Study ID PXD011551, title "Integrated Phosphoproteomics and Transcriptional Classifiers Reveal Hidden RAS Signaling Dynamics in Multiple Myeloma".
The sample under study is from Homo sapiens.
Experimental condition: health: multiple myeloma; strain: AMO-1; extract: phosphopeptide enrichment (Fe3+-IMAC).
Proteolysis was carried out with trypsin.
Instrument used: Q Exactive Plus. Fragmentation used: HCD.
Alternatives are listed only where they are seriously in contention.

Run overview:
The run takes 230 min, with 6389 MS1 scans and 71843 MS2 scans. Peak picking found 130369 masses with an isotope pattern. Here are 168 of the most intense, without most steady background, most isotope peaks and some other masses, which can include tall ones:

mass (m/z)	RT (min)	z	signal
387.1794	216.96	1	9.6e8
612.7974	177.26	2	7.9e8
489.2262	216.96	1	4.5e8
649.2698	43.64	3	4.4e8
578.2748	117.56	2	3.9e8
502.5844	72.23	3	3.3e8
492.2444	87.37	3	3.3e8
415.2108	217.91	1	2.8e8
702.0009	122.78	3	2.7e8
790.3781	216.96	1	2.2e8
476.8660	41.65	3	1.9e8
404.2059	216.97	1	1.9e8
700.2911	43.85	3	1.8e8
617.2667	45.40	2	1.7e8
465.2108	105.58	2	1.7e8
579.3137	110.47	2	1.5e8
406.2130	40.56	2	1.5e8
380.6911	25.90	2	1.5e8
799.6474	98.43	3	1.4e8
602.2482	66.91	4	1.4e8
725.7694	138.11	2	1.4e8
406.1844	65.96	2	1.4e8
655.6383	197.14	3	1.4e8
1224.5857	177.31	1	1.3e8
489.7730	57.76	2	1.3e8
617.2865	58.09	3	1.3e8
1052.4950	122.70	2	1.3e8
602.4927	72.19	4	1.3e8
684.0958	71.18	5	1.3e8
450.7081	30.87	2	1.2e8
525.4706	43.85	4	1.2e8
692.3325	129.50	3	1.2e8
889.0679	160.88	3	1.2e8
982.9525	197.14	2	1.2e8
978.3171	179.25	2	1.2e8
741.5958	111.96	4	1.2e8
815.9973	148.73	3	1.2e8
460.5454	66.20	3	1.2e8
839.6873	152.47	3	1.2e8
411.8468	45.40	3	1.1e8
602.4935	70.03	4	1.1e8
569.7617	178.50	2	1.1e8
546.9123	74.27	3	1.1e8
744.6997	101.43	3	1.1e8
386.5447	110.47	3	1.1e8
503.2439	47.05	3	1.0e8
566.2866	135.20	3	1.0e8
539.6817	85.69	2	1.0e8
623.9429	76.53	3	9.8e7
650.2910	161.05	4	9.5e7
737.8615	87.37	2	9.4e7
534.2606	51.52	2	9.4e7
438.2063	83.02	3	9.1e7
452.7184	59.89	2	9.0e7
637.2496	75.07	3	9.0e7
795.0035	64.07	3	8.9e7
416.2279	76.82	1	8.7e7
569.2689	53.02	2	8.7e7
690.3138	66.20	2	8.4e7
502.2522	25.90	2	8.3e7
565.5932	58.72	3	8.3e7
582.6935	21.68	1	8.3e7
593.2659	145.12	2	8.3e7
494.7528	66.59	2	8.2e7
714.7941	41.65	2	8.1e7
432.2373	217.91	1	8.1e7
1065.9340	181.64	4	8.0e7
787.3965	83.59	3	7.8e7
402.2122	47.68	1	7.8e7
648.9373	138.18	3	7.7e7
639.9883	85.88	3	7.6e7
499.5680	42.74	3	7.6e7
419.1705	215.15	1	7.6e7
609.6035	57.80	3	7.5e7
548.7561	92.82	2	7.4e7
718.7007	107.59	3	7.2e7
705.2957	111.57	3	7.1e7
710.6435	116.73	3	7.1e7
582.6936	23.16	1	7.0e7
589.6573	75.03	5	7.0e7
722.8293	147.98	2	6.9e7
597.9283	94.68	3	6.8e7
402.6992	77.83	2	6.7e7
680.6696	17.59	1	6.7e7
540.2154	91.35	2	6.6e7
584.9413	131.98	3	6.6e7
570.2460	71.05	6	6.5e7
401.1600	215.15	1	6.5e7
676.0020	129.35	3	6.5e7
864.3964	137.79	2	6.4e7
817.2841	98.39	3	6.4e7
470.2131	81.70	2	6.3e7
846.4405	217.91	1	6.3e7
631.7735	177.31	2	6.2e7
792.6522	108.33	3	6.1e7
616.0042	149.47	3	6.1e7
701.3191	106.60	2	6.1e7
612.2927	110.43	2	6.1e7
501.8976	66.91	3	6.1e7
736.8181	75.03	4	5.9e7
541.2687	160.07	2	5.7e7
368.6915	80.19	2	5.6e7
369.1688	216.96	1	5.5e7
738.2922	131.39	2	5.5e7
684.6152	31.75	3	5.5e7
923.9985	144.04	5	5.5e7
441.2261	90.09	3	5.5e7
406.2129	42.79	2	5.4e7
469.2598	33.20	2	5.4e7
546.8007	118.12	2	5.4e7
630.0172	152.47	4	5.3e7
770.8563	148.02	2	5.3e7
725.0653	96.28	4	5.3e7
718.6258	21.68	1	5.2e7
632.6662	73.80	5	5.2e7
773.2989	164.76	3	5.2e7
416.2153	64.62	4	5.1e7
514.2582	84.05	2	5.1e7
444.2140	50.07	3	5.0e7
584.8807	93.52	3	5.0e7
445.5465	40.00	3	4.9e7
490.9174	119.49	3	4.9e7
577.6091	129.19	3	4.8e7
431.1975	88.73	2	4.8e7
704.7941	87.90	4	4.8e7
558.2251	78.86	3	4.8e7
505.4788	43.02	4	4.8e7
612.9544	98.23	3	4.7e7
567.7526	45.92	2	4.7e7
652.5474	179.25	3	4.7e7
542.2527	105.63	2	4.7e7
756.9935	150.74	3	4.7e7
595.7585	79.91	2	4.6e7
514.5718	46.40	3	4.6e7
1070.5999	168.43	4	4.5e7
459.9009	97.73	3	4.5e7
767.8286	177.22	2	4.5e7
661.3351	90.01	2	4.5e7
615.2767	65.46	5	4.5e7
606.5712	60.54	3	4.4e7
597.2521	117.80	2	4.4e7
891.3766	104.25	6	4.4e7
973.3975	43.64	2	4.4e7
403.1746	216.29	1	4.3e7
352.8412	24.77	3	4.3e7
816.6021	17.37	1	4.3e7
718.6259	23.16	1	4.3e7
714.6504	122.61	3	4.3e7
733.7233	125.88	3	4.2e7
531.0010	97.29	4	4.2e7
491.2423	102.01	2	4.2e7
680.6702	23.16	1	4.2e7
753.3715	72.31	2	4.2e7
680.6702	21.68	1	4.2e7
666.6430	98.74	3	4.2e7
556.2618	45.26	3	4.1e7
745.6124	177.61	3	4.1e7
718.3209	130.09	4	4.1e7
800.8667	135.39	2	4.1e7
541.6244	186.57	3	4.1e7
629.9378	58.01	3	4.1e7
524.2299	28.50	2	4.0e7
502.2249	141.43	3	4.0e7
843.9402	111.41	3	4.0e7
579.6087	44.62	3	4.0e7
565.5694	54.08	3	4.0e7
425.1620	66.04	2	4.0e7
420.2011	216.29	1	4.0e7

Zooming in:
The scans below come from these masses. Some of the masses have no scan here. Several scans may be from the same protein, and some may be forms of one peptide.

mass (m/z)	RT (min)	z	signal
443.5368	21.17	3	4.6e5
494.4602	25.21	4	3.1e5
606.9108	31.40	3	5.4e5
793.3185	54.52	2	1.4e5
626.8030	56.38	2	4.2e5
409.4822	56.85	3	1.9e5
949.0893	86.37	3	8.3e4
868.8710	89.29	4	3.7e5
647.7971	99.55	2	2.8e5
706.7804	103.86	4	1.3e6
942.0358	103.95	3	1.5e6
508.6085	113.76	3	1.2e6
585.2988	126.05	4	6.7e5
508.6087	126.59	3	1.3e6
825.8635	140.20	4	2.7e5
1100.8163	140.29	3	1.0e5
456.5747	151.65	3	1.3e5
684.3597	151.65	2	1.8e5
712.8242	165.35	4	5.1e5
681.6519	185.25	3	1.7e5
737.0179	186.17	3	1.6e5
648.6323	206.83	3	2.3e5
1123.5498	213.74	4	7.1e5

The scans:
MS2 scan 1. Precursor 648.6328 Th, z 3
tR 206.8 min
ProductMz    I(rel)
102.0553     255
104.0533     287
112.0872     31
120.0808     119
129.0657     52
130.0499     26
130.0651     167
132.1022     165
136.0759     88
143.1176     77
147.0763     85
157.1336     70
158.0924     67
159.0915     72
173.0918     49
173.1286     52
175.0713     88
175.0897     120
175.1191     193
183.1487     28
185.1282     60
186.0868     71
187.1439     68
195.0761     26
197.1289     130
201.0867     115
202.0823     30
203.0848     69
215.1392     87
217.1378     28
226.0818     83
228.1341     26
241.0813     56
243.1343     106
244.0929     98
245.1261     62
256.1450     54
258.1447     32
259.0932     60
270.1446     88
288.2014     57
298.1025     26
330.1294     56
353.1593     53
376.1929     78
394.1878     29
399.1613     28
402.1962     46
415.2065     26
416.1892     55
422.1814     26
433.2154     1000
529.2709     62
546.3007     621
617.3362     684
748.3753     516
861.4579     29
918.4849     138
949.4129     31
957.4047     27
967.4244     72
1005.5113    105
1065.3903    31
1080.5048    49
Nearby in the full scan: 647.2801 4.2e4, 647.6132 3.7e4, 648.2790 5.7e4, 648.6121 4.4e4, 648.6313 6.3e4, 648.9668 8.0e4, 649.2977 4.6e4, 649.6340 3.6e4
Peaks accounted for:
* 175.1191 = y1
* 376.1929 = y3
* 433.2154 = y4
* 546.3007 = y5
* 617.3362 = y6
* 748.3753 = y7
* 861.4579 = y8
* 918.4849 = y9
* 1005.5113 = y10
* 175.0713 = b2
* 402.1962 = b4
* 158.0924 = y1-NH3
* 245.1261 = y2-NH3
* 415.2065 = y4-H2O
* 416.1892 = y4-NH3
* 529.2709 = y5-NH3
* 270.1446 = b3-H2O
* 1065.3903 = b10-H2O
* 147.0763 = a2
* 157.1336 = int AL-CO
* 175.0897 = int MA-CO
* 185.1282 = int AL
* 202.0823 = int NS
* 203.0848 = int MA
* 228.1341 = int LN
* 258.1447 = int SGL
* 104.0533 = imm(M)
* 112.0872 = imm(R-NH3)
* 159.0915 = imm(W)
Peptide: SSLNSS(ph)PWSGLMALGNSR, moderate; alternatively SSLNS(ph)SPWSGLMALGNSR, very weak
Positional isomers that this scan does not fully resolve.

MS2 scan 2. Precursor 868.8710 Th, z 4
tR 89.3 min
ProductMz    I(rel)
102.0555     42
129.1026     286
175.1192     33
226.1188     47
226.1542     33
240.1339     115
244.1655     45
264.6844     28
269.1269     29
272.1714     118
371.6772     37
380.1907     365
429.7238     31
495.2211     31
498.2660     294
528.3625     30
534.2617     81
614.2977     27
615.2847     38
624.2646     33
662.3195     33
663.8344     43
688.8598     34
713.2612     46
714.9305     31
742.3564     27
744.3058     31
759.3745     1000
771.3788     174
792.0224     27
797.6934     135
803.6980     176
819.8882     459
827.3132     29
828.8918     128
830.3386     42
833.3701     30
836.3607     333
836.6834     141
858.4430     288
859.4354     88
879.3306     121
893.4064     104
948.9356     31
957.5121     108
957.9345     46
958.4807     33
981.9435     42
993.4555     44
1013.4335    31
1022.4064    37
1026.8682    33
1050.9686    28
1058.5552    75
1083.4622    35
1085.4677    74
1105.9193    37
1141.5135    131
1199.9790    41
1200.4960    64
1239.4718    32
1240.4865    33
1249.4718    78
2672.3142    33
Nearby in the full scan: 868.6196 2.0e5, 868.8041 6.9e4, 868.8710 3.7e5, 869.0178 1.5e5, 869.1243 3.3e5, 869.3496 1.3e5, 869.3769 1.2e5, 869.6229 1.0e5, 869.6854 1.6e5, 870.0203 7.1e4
Peaks accounted for:
* 175.1192 = y1
* 534.2617 = y5
* 662.3195 = y6
* 759.3745 = y7
* 380.1907 = y7++
* 858.4430 = y8
* 429.7238 = y8++
* 957.5121 = y9
* 1058.5552 = y10
* 713.2612 = b6
* 371.6772 = y7-NH3++
* 615.2847 = b6-H3PO4
* 879.3306 = b8-H3PO4
* 1026.8682 = b19-H2O++
* 1022.4064 = b20-H3PO4++
* 1105.9193 = b21-H2O++
* 1249.4718 = b24-NH3++
* 269.1269 = int GPN
Peptide: SSS(ph)QRSPS(ph)PGPNHTSN(deam)SSNASNATVVPQNSSAR at M+1, very weak; alternatively SSS(ph)QRSPS(ph)PGPN(deam)HTSNSSNASNATVVPQNSSAR at M+1, very weak; alternatively SSS(ph)QRSPS(ph)PGPNHTSNSSN(deam)ASNATVVPQNSSAR at M+1, very weak

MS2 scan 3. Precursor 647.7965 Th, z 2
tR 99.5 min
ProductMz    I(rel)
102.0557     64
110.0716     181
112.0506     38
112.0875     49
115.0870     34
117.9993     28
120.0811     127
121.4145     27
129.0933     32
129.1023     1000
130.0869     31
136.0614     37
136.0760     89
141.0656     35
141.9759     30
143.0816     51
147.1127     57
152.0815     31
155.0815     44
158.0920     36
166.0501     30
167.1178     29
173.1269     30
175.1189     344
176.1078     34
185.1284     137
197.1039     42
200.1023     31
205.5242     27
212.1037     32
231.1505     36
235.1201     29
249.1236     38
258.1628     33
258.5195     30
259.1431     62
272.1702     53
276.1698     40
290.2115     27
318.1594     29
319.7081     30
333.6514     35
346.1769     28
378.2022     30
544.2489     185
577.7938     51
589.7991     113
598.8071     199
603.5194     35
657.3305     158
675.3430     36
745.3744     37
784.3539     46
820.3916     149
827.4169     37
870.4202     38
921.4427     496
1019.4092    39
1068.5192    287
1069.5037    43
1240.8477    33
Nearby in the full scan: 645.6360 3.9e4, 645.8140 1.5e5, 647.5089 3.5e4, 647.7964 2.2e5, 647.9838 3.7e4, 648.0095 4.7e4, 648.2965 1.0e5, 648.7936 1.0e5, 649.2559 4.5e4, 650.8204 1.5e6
Peaks accounted for:
* 175.1189 = y1
* 1019.4092 = y8
* 276.1698 = b2
* 158.0920 = y1-NH3
* 544.2489 = y5-H3PO4
* 657.3305 = y6-H3PO4
* 820.3916 = y7-H3PO4
* 921.4427 = y8-H3PO4
* 1068.5192 = y9-H3PO4
* 258.1628 = b2-H2O
* 259.1431 = b2-NH3
* 598.8071 = prec-H3PO4++
* 249.1236 = int FT
* 378.2022 = int TYL
* 112.0875 = imm(R-NH3)
* 120.0811 = imm(F)
* 136.0760 = imm(Y)
Peptide: KFTYLGS(ph)QDR, moderate

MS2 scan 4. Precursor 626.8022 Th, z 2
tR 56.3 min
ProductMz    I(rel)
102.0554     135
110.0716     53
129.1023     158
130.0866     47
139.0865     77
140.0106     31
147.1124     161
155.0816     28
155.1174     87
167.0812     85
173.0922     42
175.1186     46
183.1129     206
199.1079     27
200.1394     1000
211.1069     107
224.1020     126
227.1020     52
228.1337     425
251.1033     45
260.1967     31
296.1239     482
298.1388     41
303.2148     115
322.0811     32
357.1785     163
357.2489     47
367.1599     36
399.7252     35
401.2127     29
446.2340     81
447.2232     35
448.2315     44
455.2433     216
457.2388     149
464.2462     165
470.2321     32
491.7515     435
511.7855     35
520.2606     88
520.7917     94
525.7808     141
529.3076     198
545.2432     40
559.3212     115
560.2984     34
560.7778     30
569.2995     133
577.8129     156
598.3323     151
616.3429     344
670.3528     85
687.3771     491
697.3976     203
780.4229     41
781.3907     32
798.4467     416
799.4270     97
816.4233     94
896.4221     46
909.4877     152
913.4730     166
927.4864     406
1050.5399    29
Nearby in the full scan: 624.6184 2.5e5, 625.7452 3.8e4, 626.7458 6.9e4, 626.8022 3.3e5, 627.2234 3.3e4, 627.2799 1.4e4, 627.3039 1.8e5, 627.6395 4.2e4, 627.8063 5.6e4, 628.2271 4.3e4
Peaks accounted for:
* 147.1124 = y1
* 303.2148 = y2
* 529.3076 = y4
* 896.4221 = y7
* 228.1337 = b2
* 357.1785 = b3
* 129.1023 = y1-H2O
* 130.0866 = y1-NH3
* 598.3323 = y5-H3PO4
* 697.3976 = y6-H3PO4
* 798.4467 = y7-H3PO4
* 399.7252 = y7-H3PO4++
* 927.4864 = y8-H3PO4
* 464.2462 = y8-H3PO4++
* 520.7917 = y9-H3PO4++
* 560.7778 = y9-H2O++
* 211.1069 = b2-NH3
* 200.1394 = a2
* 577.8129 = prec-H3PO4++
* 199.1079 = int PE-CO
* 227.1020 = int PE
* 102.0554 = imm(E)
Peptide: NLETVS(ph)PERK, moderate; alternatively NLET(ph)VSPERK, very weak
Positional isomers that this scan does not fully resolve.

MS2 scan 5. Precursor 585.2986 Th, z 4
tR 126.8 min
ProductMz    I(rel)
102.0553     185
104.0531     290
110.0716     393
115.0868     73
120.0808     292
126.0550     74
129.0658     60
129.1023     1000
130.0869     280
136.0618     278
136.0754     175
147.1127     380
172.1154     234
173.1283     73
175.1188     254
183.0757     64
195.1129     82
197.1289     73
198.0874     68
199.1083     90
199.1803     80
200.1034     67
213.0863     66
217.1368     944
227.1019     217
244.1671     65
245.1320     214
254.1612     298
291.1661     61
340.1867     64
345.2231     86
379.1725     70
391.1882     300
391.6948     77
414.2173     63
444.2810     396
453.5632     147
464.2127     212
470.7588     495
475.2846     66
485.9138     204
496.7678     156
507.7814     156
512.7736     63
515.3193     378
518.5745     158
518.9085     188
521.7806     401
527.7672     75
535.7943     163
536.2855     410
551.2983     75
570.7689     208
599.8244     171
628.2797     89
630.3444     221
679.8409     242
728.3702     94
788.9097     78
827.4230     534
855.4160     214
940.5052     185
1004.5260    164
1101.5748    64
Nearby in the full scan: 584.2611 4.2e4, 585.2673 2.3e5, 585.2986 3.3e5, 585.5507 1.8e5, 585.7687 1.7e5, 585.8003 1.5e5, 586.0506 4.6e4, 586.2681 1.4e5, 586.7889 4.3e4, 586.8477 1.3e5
Peaks accounted for:
* 147.1127 = y1
* 291.1661 = y3
* 475.2846 = y5
* 1004.5260 = y10
* 1101.5748 = y11
* 551.2983 = y11++
* 599.8244 = y12++
* 788.9097 = y16++
* 254.1612 = b2
* 570.7689 = b11++
* 129.1023 = y1-H2O
* 130.0869 = y1-NH3
* 536.2855 = b6-H3PO4
* 521.7806 = b11-H3PO4++
* 379.1725 = int PSGH
* 464.2127 = int PPPGD
* 110.0716 = imm(H)
* 120.0808 = imm(F)
Peptide: RPS(ph)AAAKPSGHPPPGDFIALGSK, strong

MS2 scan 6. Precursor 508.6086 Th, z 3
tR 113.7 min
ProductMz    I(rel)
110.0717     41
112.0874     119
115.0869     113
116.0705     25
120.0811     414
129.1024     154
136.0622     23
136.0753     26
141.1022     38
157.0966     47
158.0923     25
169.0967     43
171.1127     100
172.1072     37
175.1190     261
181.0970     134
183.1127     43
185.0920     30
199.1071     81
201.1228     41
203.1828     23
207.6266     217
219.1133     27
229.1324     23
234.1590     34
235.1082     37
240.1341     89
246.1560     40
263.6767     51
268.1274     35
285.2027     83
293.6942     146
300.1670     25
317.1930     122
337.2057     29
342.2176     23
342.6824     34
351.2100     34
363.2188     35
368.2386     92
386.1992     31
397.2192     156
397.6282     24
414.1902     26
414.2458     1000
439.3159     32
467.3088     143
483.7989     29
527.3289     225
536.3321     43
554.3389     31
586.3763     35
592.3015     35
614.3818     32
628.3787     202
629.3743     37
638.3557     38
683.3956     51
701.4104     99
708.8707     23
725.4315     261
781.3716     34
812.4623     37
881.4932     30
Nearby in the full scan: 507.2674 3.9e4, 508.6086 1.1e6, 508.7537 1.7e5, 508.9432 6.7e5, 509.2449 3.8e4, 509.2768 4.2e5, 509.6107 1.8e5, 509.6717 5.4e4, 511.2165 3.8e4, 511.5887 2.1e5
Peaks accounted for:
* 175.1190 = y1
* 246.1560 = y2
* 317.1930 = y3
* 414.2458 = y4
* 207.6266 = y4++
* 527.3289 = y5
* 628.3787 = y6
* 725.4315 = y7
* 363.2188 = y7++
* 812.4623 = y8
* 285.2027 = b2
* 158.0923 = y1-NH3
* 229.1324 = y2-NH3
* 300.1670 = y3-NH3
* 397.2192 = y4-NH3
* 368.2386 = b3-H3PO4
* 467.3088 = b4-H3PO4
* 234.1590 = b4-H3PO4++
* 614.3818 = b5-H3PO4
* 701.4104 = b6-H3PO4
* 781.3716 = b6-H2O
* 351.2100 = b6-H3PO4++
* 141.1022 = int PA-CO
* 157.0966 = int SP-CO
* 169.0967 = int PA
* 171.1127 = int PT-CO
* 181.0970 = int PT-H2O
* 185.0920 = int SP
* 199.1071 = int PT
* 235.1082 = int FS
* 240.1341 = int PAA
* 112.0874 = imm(R-NH3)
* 120.0811 = imm(F)
Peptide: RKT(ph)VFSPTLPAAR, very strong

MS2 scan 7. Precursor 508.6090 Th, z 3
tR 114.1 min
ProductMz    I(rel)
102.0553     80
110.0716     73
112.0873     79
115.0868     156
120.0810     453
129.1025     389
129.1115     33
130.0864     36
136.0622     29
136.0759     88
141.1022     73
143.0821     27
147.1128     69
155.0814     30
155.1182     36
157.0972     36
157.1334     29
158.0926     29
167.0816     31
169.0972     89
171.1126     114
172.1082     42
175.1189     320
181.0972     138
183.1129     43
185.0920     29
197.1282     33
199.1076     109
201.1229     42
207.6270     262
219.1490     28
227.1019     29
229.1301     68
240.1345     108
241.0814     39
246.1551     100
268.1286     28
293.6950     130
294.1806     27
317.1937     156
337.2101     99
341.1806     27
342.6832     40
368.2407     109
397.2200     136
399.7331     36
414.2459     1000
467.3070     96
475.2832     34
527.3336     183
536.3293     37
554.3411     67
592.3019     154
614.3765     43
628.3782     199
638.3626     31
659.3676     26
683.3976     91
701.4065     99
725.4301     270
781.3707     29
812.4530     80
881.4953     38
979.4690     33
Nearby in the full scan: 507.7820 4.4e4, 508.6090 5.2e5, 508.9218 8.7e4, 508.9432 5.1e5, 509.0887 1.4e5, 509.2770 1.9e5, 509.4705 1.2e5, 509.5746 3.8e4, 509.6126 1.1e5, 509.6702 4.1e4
Same precursor as scan 6 and at about the same time. The peaks in common include that scan's y2, y3, y4, y4++, y5, y6, y7 and y8.
Peaks accounted for:
* 175.1189 = y1
* 246.1551 = y2
* 317.1937 = y3
* 414.2459 = y4
* 207.6270 = y4++
* 527.3336 = y5
* 628.3782 = y6
* 725.4301 = y7
* 812.4530 = y8
* 158.0926 = y1-NH3
* 229.1301 = y2-NH3
* 397.2200 = y4-NH3
* 368.2407 = b3-H3PO4
* 467.3070 = b4-H3PO4
* 614.3765 = b5-H3PO4
* 701.4065 = b6-H3PO4
* 781.3707 = b6-H2O
* 399.7331 = b7-H3PO4++
* 979.4690 = b8-H2O
* 129.1115 = a1
* 115.0868 = int AA-CO
* 141.1022 = int PA-CO
* 143.0821 = int AA
* 157.0972 = int SP-CO
* 167.0816 = int SP-H2O
* 169.0972 = int PA
* 171.1126 = int PT-CO
* 181.0972 = int PT-H2O
* 185.0920 = int SP
* 199.1076 = int PT
* 240.1345 = int PAA
* 112.0873 = imm(R-NH3)
* 120.0810 = imm(F)
Peptide: RKT(ph)VFSPTLPAAR, strong

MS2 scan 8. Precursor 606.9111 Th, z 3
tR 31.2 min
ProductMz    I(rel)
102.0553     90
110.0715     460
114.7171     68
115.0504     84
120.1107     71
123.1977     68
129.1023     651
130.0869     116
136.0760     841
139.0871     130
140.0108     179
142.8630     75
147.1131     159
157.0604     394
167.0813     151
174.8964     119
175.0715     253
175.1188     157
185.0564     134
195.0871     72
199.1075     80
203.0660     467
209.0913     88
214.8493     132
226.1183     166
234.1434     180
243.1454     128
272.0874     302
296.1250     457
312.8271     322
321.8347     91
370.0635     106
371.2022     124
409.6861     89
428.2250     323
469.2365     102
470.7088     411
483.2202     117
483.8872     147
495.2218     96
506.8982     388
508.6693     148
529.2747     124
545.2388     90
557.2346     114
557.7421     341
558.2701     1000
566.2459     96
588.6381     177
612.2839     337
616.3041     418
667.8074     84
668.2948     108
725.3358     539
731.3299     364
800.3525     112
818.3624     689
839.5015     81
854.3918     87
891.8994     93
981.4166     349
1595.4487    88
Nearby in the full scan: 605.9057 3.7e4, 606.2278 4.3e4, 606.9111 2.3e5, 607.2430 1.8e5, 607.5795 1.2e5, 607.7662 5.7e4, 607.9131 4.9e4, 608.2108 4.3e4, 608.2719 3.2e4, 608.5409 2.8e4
Peaks accounted for:
* 147.1131 = y1
* 234.1434 = y2
* 371.2022 = y3
* 428.2250 = y4
* 529.2747 = y5
* 616.3041 = y6
* 731.3299 = y7
* 818.3624 = y8
* 409.6861 = y8++
* 981.4166 = y9
* 612.2839 = y11++
* 725.3358 = y13++
* 483.8872 = y13+++
* 203.0660 = b2
* 370.0635 = b3
* 129.1023 = y1-H2O
* 130.0869 = y1-NH3
* 800.3525 = y8-H2O
* 667.8074 = y12-H2O++
* 668.2948 = y12-NH3++
* 185.0564 = b2-H2O
* 272.0874 = b3-H3PO4
* 175.0715 = a2
* 195.0871 = int GH
* 243.1454 = int NK
* 469.2365 = int PENK
* 102.0553 = imm(E)
* 110.0715 = imm(H)
* 136.0760 = imm(Y)
Peptide: SDS(ph)PENKYSDSTGHSK, strong

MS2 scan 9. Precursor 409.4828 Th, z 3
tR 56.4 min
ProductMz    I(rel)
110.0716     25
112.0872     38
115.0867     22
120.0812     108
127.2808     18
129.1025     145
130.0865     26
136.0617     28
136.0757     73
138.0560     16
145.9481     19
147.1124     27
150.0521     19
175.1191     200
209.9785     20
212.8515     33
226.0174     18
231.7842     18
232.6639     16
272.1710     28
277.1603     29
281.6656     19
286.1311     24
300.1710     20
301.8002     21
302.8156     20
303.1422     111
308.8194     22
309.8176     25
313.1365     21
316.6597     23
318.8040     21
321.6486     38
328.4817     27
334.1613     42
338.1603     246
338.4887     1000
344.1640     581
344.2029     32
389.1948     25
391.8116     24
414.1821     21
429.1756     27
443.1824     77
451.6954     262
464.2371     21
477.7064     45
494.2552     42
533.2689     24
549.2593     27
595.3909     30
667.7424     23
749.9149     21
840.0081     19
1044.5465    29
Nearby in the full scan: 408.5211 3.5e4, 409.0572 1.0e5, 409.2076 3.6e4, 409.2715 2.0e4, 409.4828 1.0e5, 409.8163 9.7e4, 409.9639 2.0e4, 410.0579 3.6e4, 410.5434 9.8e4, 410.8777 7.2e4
Peaks accounted for: -
Peptide: not identified

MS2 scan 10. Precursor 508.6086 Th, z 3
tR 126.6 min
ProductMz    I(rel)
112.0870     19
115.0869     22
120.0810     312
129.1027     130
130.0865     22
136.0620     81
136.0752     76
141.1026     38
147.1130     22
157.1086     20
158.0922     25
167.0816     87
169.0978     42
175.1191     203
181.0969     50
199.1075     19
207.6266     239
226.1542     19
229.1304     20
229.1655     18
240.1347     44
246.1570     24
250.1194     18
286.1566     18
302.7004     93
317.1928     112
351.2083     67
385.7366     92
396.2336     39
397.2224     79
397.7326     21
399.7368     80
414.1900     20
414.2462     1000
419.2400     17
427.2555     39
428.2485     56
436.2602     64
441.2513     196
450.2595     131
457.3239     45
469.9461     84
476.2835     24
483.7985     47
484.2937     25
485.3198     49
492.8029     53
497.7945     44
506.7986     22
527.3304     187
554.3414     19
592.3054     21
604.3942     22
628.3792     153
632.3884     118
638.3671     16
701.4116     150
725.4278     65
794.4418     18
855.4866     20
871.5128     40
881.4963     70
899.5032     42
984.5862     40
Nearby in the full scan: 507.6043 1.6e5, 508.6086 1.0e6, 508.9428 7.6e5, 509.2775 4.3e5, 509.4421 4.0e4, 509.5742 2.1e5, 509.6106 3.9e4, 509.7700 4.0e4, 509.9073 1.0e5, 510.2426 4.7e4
The same precursor as scan 6, but 13 min later. A modification may sit on another residue here, which would move the fragments between the two sites. Recurring here: that scan's y1, y2, y3, y4, y4++, y5, y6 and y7.
Peaks accounted for:
* 175.1191 = y1
* 246.1570 = y2
* 317.1928 = y3
* 414.2462 = y4
* 207.6266 = y4++
* 527.3304 = y5
* 628.3792 = y6
* 725.4278 = y7
* 485.3198 = b4
* 632.3884 = b5
* 157.1086 = y1-H2O
* 158.0922 = y1-NH3
* 229.1304 = y2-NH3
* 396.2336 = y4-H2O
* 397.2224 = y4-NH3
* 397.7326 = y8-H3PO4++
* 701.4116 = b6-H3PO4
* 351.2083 = b6-H3PO4++
* 399.7368 = b7-H3PO4++
* 899.5032 = b8-H3PO4
* 450.2595 = b8-H3PO4++
* 506.7986 = b9-H3PO4++
* 457.3239 = a4
* 604.3942 = a5
* 141.1026 = int PA-CO
* 169.0978 = int PA
* 181.0969 = int PT-H2O
* 199.1075 = int PT
* 240.1347 = int PAA
* 476.2835 = int KTVF
* 112.0870 = imm(R-NH3)
* 120.0810 = imm(F)
Peptide: RKTVFS(ph)PTLPAAR, very strong

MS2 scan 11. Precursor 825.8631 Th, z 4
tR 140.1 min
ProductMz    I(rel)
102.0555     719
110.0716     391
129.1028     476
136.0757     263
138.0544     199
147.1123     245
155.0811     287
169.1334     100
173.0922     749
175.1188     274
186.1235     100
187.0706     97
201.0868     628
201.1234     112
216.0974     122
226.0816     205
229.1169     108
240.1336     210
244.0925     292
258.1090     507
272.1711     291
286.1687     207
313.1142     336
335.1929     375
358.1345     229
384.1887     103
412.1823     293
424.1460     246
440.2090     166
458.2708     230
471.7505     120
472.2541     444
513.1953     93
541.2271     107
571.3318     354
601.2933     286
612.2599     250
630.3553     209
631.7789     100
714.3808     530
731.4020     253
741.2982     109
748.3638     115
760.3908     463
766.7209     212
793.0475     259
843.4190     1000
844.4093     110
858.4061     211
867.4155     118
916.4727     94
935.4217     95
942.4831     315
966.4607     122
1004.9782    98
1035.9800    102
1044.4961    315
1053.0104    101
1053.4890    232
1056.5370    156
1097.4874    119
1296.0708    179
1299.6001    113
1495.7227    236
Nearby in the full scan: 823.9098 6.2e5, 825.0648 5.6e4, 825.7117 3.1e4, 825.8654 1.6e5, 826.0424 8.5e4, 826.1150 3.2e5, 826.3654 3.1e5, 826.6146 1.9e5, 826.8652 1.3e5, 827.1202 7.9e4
Peaks accounted for:
* 147.1123 = y1
* 335.1929 = y3
* 472.2541 = y4
* 601.2933 = y5
* 714.3808 = y6
* 843.4190 = y7
* 942.4831 = y8
* 471.7505 = y8++
* 1056.5370 = y9
* 1299.6001 = y11
* 1495.7227 = y13
* 748.3638 = y13++
* 867.4155 = y15++
* 1053.0104 = y19++
* 201.0868 = b2
* 258.1090 = b3
* 129.1028 = y1-H2O
* 858.4061 = y15-H2O++
* 966.4607 = y17-NH3++
* 1044.4961 = y19-NH3++
* 513.1953 = b6-H3PO4
* 612.2599 = b7-H3PO4
* 741.2982 = b8-H3PO4
* 173.0922 = a2
* 187.0706 = int EG
* 201.1234 = int VT
* 216.0974 = int TN
* 226.0816 = int EN-H2O
* 229.1169 = int VE
* 244.0925 = int EN
* 358.1345 = int ENN
* 102.0555 = imm(E)
* 110.0716 = imm(H)
Peptide: AEGAS(ph)DVENNEGVTNHTPVNENVELEHSTK, strong; alternatively AEGASDVENNEGVTNHT(ph)PVNENVELEHSTK, very weak
Positional isomers that this scan does not fully resolve.

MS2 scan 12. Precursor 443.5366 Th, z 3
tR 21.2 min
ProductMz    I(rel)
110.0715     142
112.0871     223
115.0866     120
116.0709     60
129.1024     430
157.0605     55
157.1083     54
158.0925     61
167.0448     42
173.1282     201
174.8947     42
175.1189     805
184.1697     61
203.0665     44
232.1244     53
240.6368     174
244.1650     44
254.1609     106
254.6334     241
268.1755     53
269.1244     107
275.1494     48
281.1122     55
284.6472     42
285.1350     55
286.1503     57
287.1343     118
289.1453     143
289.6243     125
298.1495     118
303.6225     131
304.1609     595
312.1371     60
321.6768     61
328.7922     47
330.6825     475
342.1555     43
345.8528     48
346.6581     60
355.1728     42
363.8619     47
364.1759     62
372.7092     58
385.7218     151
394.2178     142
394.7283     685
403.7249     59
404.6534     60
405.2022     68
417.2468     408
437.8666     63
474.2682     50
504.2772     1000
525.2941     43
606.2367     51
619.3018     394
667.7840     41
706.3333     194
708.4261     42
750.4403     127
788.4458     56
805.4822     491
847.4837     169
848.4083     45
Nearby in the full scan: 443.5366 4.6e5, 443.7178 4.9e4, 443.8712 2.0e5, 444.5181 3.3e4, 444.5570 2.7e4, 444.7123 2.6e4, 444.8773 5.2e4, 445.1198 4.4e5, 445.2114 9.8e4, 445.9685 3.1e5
Peaks accounted for:
* 175.1189 = y1
* 304.1609 = y2
* 417.2468 = y3
* 504.2772 = y4
* 619.3018 = y5
* 706.3333 = y6
* 312.1371 = b5++
* 157.1083 = y1-H2O
* 158.0925 = y1-NH3
* 286.1503 = y2-H2O
* 287.1343 = y2-NH3
* 268.1755 = b2-NH3
* 525.2941 = b5-H3PO4
* 606.2367 = b5-NH3
* 303.6225 = b5-NH3++
* 364.1759 = b7-H3PO4++
* 404.6534 = b7-NH3++
* 437.8666 = prec-NH3+++
* 203.0665 = int SD
* 112.0871 = imm(R-NH3)
Peptide: KRS(ph)GNSDSIER, very strong

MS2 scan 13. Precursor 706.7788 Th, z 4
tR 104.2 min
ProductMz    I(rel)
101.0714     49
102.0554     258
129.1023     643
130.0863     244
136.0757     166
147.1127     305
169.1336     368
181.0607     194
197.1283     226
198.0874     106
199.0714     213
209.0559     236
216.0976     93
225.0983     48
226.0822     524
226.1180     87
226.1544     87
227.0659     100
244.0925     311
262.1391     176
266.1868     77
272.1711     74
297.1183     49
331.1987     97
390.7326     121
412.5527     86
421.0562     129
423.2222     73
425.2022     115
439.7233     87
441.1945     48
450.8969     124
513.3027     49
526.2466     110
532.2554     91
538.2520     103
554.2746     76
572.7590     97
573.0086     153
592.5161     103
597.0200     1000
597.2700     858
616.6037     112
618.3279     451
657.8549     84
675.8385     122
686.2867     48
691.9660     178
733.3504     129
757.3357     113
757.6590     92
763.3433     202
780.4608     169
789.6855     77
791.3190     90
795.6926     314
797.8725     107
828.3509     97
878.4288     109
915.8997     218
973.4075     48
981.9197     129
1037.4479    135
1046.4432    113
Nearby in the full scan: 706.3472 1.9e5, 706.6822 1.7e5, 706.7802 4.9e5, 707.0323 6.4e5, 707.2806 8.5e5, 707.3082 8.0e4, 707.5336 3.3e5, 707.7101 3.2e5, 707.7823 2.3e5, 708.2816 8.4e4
Peaks accounted for:
* 147.1127 = y1
* 262.1391 = y2
* 425.2022 = y3
* 554.2746 = y9++
* 618.3279 = y10++
* 412.5527 = y10+++
* 675.8385 = y11++
* 450.8969 = y11+++
* 733.3504 = y12++
* 797.8725 = y13++
* 532.2554 = y13+++
* 244.0925 = b2
* 129.1023 = y1-H2O
* 130.0863 = y1-NH3
* 973.4075 = y16-H3PO4++
* 226.0822 = b2-H2O
* 227.0659 = b2-NH3
* 102.0554 = a1
* 216.0976 = a2
* 423.2222 = int PPVE
* 441.1945 = int PVED
* 538.2520 = int PPVED
* 101.0714 = imm(Q)
* 136.0757 = imm(Y)
Peptide: ENPPVEDS(ph)S(ph)DEDDKRNQGNLYDK, strong

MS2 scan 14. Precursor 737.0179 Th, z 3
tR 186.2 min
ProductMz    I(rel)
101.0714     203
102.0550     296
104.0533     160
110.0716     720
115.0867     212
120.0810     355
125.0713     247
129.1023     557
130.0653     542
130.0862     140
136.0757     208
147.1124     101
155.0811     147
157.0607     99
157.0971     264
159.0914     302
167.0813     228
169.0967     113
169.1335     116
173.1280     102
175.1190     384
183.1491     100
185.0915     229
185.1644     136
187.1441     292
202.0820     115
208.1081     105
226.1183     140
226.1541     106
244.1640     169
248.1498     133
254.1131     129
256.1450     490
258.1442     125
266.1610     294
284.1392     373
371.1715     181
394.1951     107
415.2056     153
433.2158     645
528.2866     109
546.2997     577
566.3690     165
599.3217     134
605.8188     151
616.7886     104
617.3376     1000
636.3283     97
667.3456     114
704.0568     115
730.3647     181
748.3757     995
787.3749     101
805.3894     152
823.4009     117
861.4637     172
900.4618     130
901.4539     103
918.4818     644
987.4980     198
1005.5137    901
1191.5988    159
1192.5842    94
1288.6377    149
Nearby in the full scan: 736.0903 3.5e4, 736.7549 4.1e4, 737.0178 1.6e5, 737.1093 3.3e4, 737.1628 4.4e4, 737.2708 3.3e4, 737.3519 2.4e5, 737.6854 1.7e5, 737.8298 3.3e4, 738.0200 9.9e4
Peaks accounted for:
* 175.1190 = y1
* 433.2158 = y4
* 546.2997 = y5
* 617.3376 = y6
* 748.3757 = y7
* 861.4637 = y8
* 918.4818 = y9
* 1005.5137 = y10
* 1191.5988 = y11
* 1288.6377 = y12
* 266.1610 = b2
* 667.3456 = b6
* 415.2056 = y4-H2O
* 208.1081 = y4-H2O++
* 528.2866 = y5-H2O
* 599.3217 = y6-H2O
* 730.3647 = y7-H2O
* 901.4539 = y9-NH3
* 987.4980 = y10-H2O
* 248.1498 = b2-H2O
* 125.0713 = b2-NH3++
* 823.4009 = b8-H3PO4
* 202.0820 = int NS
* 256.1450 = int PW-CO
* 258.1442 = int SGL
* 284.1392 = int PW
* 371.1715 = int PWS
* 104.0533 = imm(M)
* 110.0716 = imm(H)
* 159.0914 = imm(W)
Peptide: HKSSLNSS(ph)PWSGLMALGNSR, weak; alternatively HKSSLNS(ph)SPWSGLMALGNSR, very weak; alternatively HKS(ph)SLNSSPWSGLMALGNSR, very weak
Positional isomers that this scan does not fully resolve.

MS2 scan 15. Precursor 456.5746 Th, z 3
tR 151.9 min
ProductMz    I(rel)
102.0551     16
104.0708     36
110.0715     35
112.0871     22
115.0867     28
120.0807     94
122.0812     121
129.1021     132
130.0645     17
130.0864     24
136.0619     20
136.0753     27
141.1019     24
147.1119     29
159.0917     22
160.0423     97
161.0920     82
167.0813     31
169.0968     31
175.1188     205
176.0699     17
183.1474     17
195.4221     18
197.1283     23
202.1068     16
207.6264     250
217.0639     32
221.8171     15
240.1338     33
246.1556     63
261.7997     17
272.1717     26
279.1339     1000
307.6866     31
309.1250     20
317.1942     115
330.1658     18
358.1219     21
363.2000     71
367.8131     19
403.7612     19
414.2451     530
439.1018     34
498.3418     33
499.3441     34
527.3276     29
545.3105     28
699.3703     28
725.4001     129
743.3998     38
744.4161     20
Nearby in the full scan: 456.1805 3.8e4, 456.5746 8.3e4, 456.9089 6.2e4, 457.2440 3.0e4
Against scan 6, the neutral mass is about 156.10 Da lighter. The peaks in common include that scan's y1, y2, y3, y4, y4++ and y5.
Peaks accounted for:
* 175.1188 = y1
* 246.1556 = y2
* 317.1942 = y3
* 414.2451 = y4
* 207.6264 = y4++
* 527.3276 = y5
* 545.3105 = b5-H3PO4
* 240.1338 = int PAA
* 112.0871 = imm(R-NH3)
* 120.0807 = imm(F)
Peptide: KTVFS(ph)PTLPAAR, strong; alternatively KT(ph)VFSPTLPAAR, very weak
Positional isomers that this scan does not fully resolve.

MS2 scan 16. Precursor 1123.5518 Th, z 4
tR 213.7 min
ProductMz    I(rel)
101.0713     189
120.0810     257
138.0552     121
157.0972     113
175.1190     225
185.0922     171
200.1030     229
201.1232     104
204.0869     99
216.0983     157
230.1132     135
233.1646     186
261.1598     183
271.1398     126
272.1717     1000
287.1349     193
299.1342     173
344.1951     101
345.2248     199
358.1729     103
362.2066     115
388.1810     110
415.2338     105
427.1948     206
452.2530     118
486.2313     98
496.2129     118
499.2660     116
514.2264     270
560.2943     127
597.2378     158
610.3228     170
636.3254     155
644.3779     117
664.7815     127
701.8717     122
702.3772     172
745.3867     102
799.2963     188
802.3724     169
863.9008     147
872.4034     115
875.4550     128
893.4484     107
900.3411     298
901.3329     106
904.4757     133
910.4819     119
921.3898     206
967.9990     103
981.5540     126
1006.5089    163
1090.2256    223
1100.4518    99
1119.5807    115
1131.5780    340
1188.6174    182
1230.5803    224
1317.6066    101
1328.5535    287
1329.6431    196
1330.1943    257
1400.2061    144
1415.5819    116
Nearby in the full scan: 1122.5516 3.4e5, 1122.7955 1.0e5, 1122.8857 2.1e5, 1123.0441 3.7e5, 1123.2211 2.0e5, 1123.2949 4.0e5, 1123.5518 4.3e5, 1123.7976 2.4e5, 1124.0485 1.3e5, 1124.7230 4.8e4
Peaks accounted for:
* 175.1190 = y1
* 261.1598 = b2
* 362.2066 = b3
* 745.3867 = b8
* 1119.5807 = b11
* 344.1951 = b3-H2O
* 415.2338 = b4-H2O
* 233.1646 = a2
* 101.0713 = imm(Q)
* 120.0810 = imm(F)
Peptide: FLTAGPSAFNITSLISQAAQLS(ph)TQDIPLHEGIQM(ox)ERDTHR at M+1, very weak; alternatively FLTAGPSAFNITS(ph)LISQAAQLSTQDIPLHEGIQM(ox)ERDTHR at M+1, very weak; alternatively FLTAGPSAFNITSLIS(ph)QAAQLSTQDIPLHEGIQM(ox)ERDTHR at M+1, very weak; alternatively FLTAGPSAFNITSLISQAAQLST(ph)QDIPLHEGIQM(ox)ERDTHR at M+1, very weak
Positional isomers that this scan does not fully resolve.

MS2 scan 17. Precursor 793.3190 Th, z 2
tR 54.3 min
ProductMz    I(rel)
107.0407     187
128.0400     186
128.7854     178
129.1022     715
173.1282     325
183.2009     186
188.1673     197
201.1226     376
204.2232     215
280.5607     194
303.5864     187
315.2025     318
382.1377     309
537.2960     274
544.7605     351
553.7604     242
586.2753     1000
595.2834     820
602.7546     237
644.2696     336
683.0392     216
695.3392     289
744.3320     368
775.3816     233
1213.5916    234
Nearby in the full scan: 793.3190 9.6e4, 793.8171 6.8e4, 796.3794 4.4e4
Peaks accounted for: -
Peptide: no reliable match

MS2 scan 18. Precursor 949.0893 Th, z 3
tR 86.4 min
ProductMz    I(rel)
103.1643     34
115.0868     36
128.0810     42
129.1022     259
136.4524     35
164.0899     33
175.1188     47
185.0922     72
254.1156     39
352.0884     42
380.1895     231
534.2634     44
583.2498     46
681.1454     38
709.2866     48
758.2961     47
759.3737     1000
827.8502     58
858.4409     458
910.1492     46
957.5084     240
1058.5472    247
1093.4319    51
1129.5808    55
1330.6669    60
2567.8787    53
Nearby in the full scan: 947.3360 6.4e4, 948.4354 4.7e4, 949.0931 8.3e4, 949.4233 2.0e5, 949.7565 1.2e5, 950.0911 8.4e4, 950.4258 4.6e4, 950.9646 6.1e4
Peaks accounted for:
* 175.1188 = y1
* 534.2634 = y5
* 759.3737 = y7
* 380.1895 = y7++
* 858.4409 = y8
* 957.5084 = y9
* 1058.5472 = y10
* 1129.5808 = y11
* 1330.6669 = y13
* 185.0922 = b2
* 352.0884 = b3
* 758.2961 = b15++
* 254.1156 = b3-H3PO4
Peptide: SPS(ph)PGPNHTSNSSNASNATVVPQNSSAR, moderate

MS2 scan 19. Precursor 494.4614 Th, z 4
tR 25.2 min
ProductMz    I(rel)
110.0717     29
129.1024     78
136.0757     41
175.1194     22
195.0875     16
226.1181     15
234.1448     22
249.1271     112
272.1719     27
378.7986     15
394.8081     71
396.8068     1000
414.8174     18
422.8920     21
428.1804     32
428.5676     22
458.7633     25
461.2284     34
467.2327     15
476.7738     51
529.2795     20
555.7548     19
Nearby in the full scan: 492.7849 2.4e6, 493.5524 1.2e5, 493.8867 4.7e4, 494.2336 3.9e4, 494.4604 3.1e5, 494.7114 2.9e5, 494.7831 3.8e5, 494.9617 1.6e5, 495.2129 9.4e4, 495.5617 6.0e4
Peaks accounted for:
* 234.1448 = y2
* 529.2795 = y5
* 129.1024 = y1-H2O
* 428.1804 = b4-H3PO4
* 110.0717 = imm(H)
* 136.0757 = imm(Y)
Peptide: RSDS(ph)PENKYSDSTGHSK, very weak; alternatively RSDSPENKYS(ph)DSTGHSK, very weak; alternatively RSDSPENKYSDS(ph)TGHSK, very weak; alternatively RS(ph)DSPENKYSDSTGHSK, very weak
Positional isomers that this scan does not fully resolve.

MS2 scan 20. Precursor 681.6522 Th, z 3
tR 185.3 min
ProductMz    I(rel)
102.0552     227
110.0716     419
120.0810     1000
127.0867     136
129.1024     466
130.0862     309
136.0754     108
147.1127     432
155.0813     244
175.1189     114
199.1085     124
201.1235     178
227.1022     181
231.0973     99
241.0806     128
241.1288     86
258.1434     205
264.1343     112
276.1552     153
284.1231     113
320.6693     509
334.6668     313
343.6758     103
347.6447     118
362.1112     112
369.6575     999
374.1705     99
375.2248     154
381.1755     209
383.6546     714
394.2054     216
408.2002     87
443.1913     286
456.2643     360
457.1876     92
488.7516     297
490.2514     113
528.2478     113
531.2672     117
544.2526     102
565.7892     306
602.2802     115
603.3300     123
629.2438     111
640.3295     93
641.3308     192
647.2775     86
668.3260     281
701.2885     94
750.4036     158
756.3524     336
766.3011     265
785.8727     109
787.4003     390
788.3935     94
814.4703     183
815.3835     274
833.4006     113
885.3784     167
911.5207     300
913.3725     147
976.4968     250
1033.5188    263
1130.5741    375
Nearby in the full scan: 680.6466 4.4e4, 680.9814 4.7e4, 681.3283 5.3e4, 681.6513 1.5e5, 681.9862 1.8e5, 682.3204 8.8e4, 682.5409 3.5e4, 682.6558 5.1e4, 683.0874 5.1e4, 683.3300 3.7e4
Peaks accounted for:
* 147.1127 = y1
* 276.1552 = y2
* 375.2248 = y3
* 490.2514 = y4
* 603.3300 = y5
* 750.4036 = y6
* 976.4968 = y8
* 488.7516 = y8++
* 1033.5188 = y9
* 1130.5741 = y10
* 565.7892 = y10++
* 629.2438 = b5
* 766.3011 = b6
* 383.6546 = b6++
* 913.3725 = b7
* 457.1876 = b7++
* 647.2775 = b11++
* 129.1024 = y1-H2O
* 130.0862 = y1-NH3
* 258.1434 = y2-H2O
* 241.1288 = b2-NH3
* 531.2672 = b5-H3PO4
* 668.3260 = b6-H3PO4
* 334.6668 = b6-H3PO4++
* 408.2002 = b7-H3PO4++
* 785.8727 = b14-H3PO4++
* 885.3784 = a7
* 127.0867 = int PG-CO
* 155.0813 = int PG
* 199.1085 = int PE-CO
* 227.1022 = int PE
* 284.1231 = int GPE
* 374.1705 = int PEF
* 381.1755 = int PGPE
* 528.2478 = int PGPEF
* 602.2802 = int PEFLD
* 641.3308 = int PGPEFL
* 102.0552 = imm(E)
* 110.0716 = imm(H)
* 120.0810 = imm(F)
Peptide: TRS(ph)FGHFPGPEFLDVEK, strong; alternatively T(ph)RSFGHFPGPEFLDVEK, very weak
Positional isomers that this scan does not fully resolve.

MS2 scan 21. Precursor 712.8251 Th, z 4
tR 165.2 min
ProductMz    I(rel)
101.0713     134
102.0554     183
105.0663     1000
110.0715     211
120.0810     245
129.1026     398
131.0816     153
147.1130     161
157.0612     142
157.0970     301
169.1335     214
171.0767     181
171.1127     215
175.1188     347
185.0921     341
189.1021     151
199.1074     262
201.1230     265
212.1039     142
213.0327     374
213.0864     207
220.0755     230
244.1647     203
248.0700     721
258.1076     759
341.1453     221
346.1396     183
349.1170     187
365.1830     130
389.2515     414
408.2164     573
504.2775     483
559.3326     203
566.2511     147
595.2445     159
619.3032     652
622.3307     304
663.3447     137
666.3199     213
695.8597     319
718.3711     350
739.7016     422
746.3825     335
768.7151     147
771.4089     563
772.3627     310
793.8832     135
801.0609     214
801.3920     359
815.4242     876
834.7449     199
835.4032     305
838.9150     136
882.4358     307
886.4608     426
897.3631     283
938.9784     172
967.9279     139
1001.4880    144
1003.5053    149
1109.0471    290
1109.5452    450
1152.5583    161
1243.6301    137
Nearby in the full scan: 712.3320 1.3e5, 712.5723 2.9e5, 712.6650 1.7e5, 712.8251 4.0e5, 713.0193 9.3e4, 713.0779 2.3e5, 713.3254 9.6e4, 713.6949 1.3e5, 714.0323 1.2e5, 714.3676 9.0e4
Peaks accounted for:
* 175.1188 = y1
* 389.2515 = y3
* 504.2775 = y4
* 619.3032 = y5
* 718.3711 = y6
* 815.4242 = y7
* 408.2164 = y7++
* 886.4608 = y8
* 1001.4880 = y9
* 772.3627 = y20+++
* 248.0700 = b2
* 349.1170 = b3
* 838.9150 = y15-H3PO4++
* 882.4358 = y16-H3PO4++
* 938.9784 = y17-H3PO4++
* 1109.0471 = y20-H3PO4++
* 1152.5583 = y21-H3PO4++
* 967.9279 = b18-H3PO4++
* 220.0755 = a2
* 341.1453 = int PDQ
* 101.0713 = imm(Q)
* 102.0554 = imm(E)
* 110.0715 = imm(H)
* 1109.5452 = y20-H3PO4++ 13C
Peptide: SC(cam)TPSPDQISHRAS(ph)LEDAPVDDLTR at M+1, moderate; alternatively SC(cam)TPSPDQIS(ph)HRASLEDAPVDDLTR at M+1, very weak
Positional isomers that this scan does not fully resolve.

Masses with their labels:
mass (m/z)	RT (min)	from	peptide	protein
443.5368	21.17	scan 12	KRS(ph)GNSDSIER	APTX
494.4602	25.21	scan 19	RSDS(ph)PENKYSDSTGHSK (only a guess)	WAC, if the peptide is right
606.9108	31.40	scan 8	SDS(ph)PENKYSDSTGHSK	WAC
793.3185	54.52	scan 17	not assigned	-
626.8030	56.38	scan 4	NLETVS(ph)PERK (site uncertain)	MDM1
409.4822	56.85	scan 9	not assigned	-
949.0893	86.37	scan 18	SPS(ph)PGPNHTSNSSNASNATVVPQNSSAR (uncertain)	WAC, if the peptide is right
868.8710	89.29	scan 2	SSS(ph)QRSPS(ph)PGPNHTSN(deam)SSNASNATVVPQNSSAR at M+1 (only a guess)	WAC, if the peptide is right
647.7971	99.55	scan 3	KFTYLGS(ph)QDR (uncertain)	ZC3HAV1, if the peptide is right
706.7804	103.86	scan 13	ENPPVEDS(ph)S(ph)DEDDKRNQGNLYDK	STT3B
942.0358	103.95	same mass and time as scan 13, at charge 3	ENPPVEDS(ph)S(ph)DEDDKRNQGNLYDK	STT3B
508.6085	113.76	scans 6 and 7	RKT(ph)VFSPTLPAAR	ZC3HAV1
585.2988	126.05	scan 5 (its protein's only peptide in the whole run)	RPS(ph)AAAKPSGHPPPGDFIALGSK	INTS1 (rests on one peptide)
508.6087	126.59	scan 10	RKTVFS(ph)PTLPAAR	ZC3HAV1
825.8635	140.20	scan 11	AEGAS(ph)DVENNEGVTNHTPVNENVELEHSTK (site uncertain)	MDM1
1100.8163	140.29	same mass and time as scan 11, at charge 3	AEGAS(ph)DVENNEGVTNHTPVNENVELEHSTK (site uncertain)	MDM1
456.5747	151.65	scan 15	KTVFS(ph)PTLPAAR (site uncertain)	ZC3HAV1
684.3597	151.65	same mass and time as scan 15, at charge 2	KTVFS(ph)PTLPAAR (site uncertain)	ZC3HAV1
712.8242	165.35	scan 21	SC(cam)TPSPDQISHRAS(ph)LEDAPVDDLTR at M+1 (site uncertain)	ZC3HAV1
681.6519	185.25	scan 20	TRS(ph)FGHFPGPEFLDVEK (site uncertain)	ARHGAP12
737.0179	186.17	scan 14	HKSSLNSS(ph)PWSGLMALGNSR (site uncertain)	STT3B
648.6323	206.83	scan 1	SSLNSS(ph)PWSGLMALGNSR (site uncertain)	STT3B
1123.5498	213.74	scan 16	FLTAGPSAFNITSLISQAAQLS(ph)TQDIPLHEGIQM(ox)ERDTHR at M+1 (only a guess)	a variant or close relative of WAC, if the peptide is right

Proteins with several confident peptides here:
- Scans 1, 13 and 14: 3 peptides of Dolichyl-diphosphooligosaccharide--protein glycosyltransferase subunit STT3B (STT3B, Q8TCJ2). These scans cover residues 11-30 and 491-513 of its 826 residues.
- Scans 4 and 11: 2 peptides of Nuclear protein MDM1 (MDM1, Q8TC05). These scans cover residues 128-157 and 258-267 of its 714 residues.
- Scans 6, 7, 10, 15 and 21: 3 peptides of Zinc finger CCCH-type antiviral protein 1 (ZC3HAV1, Q7Z2W4). These scans cover residues 271-295 and 373-385 of its 902 residues. Scan 3 may belong here too.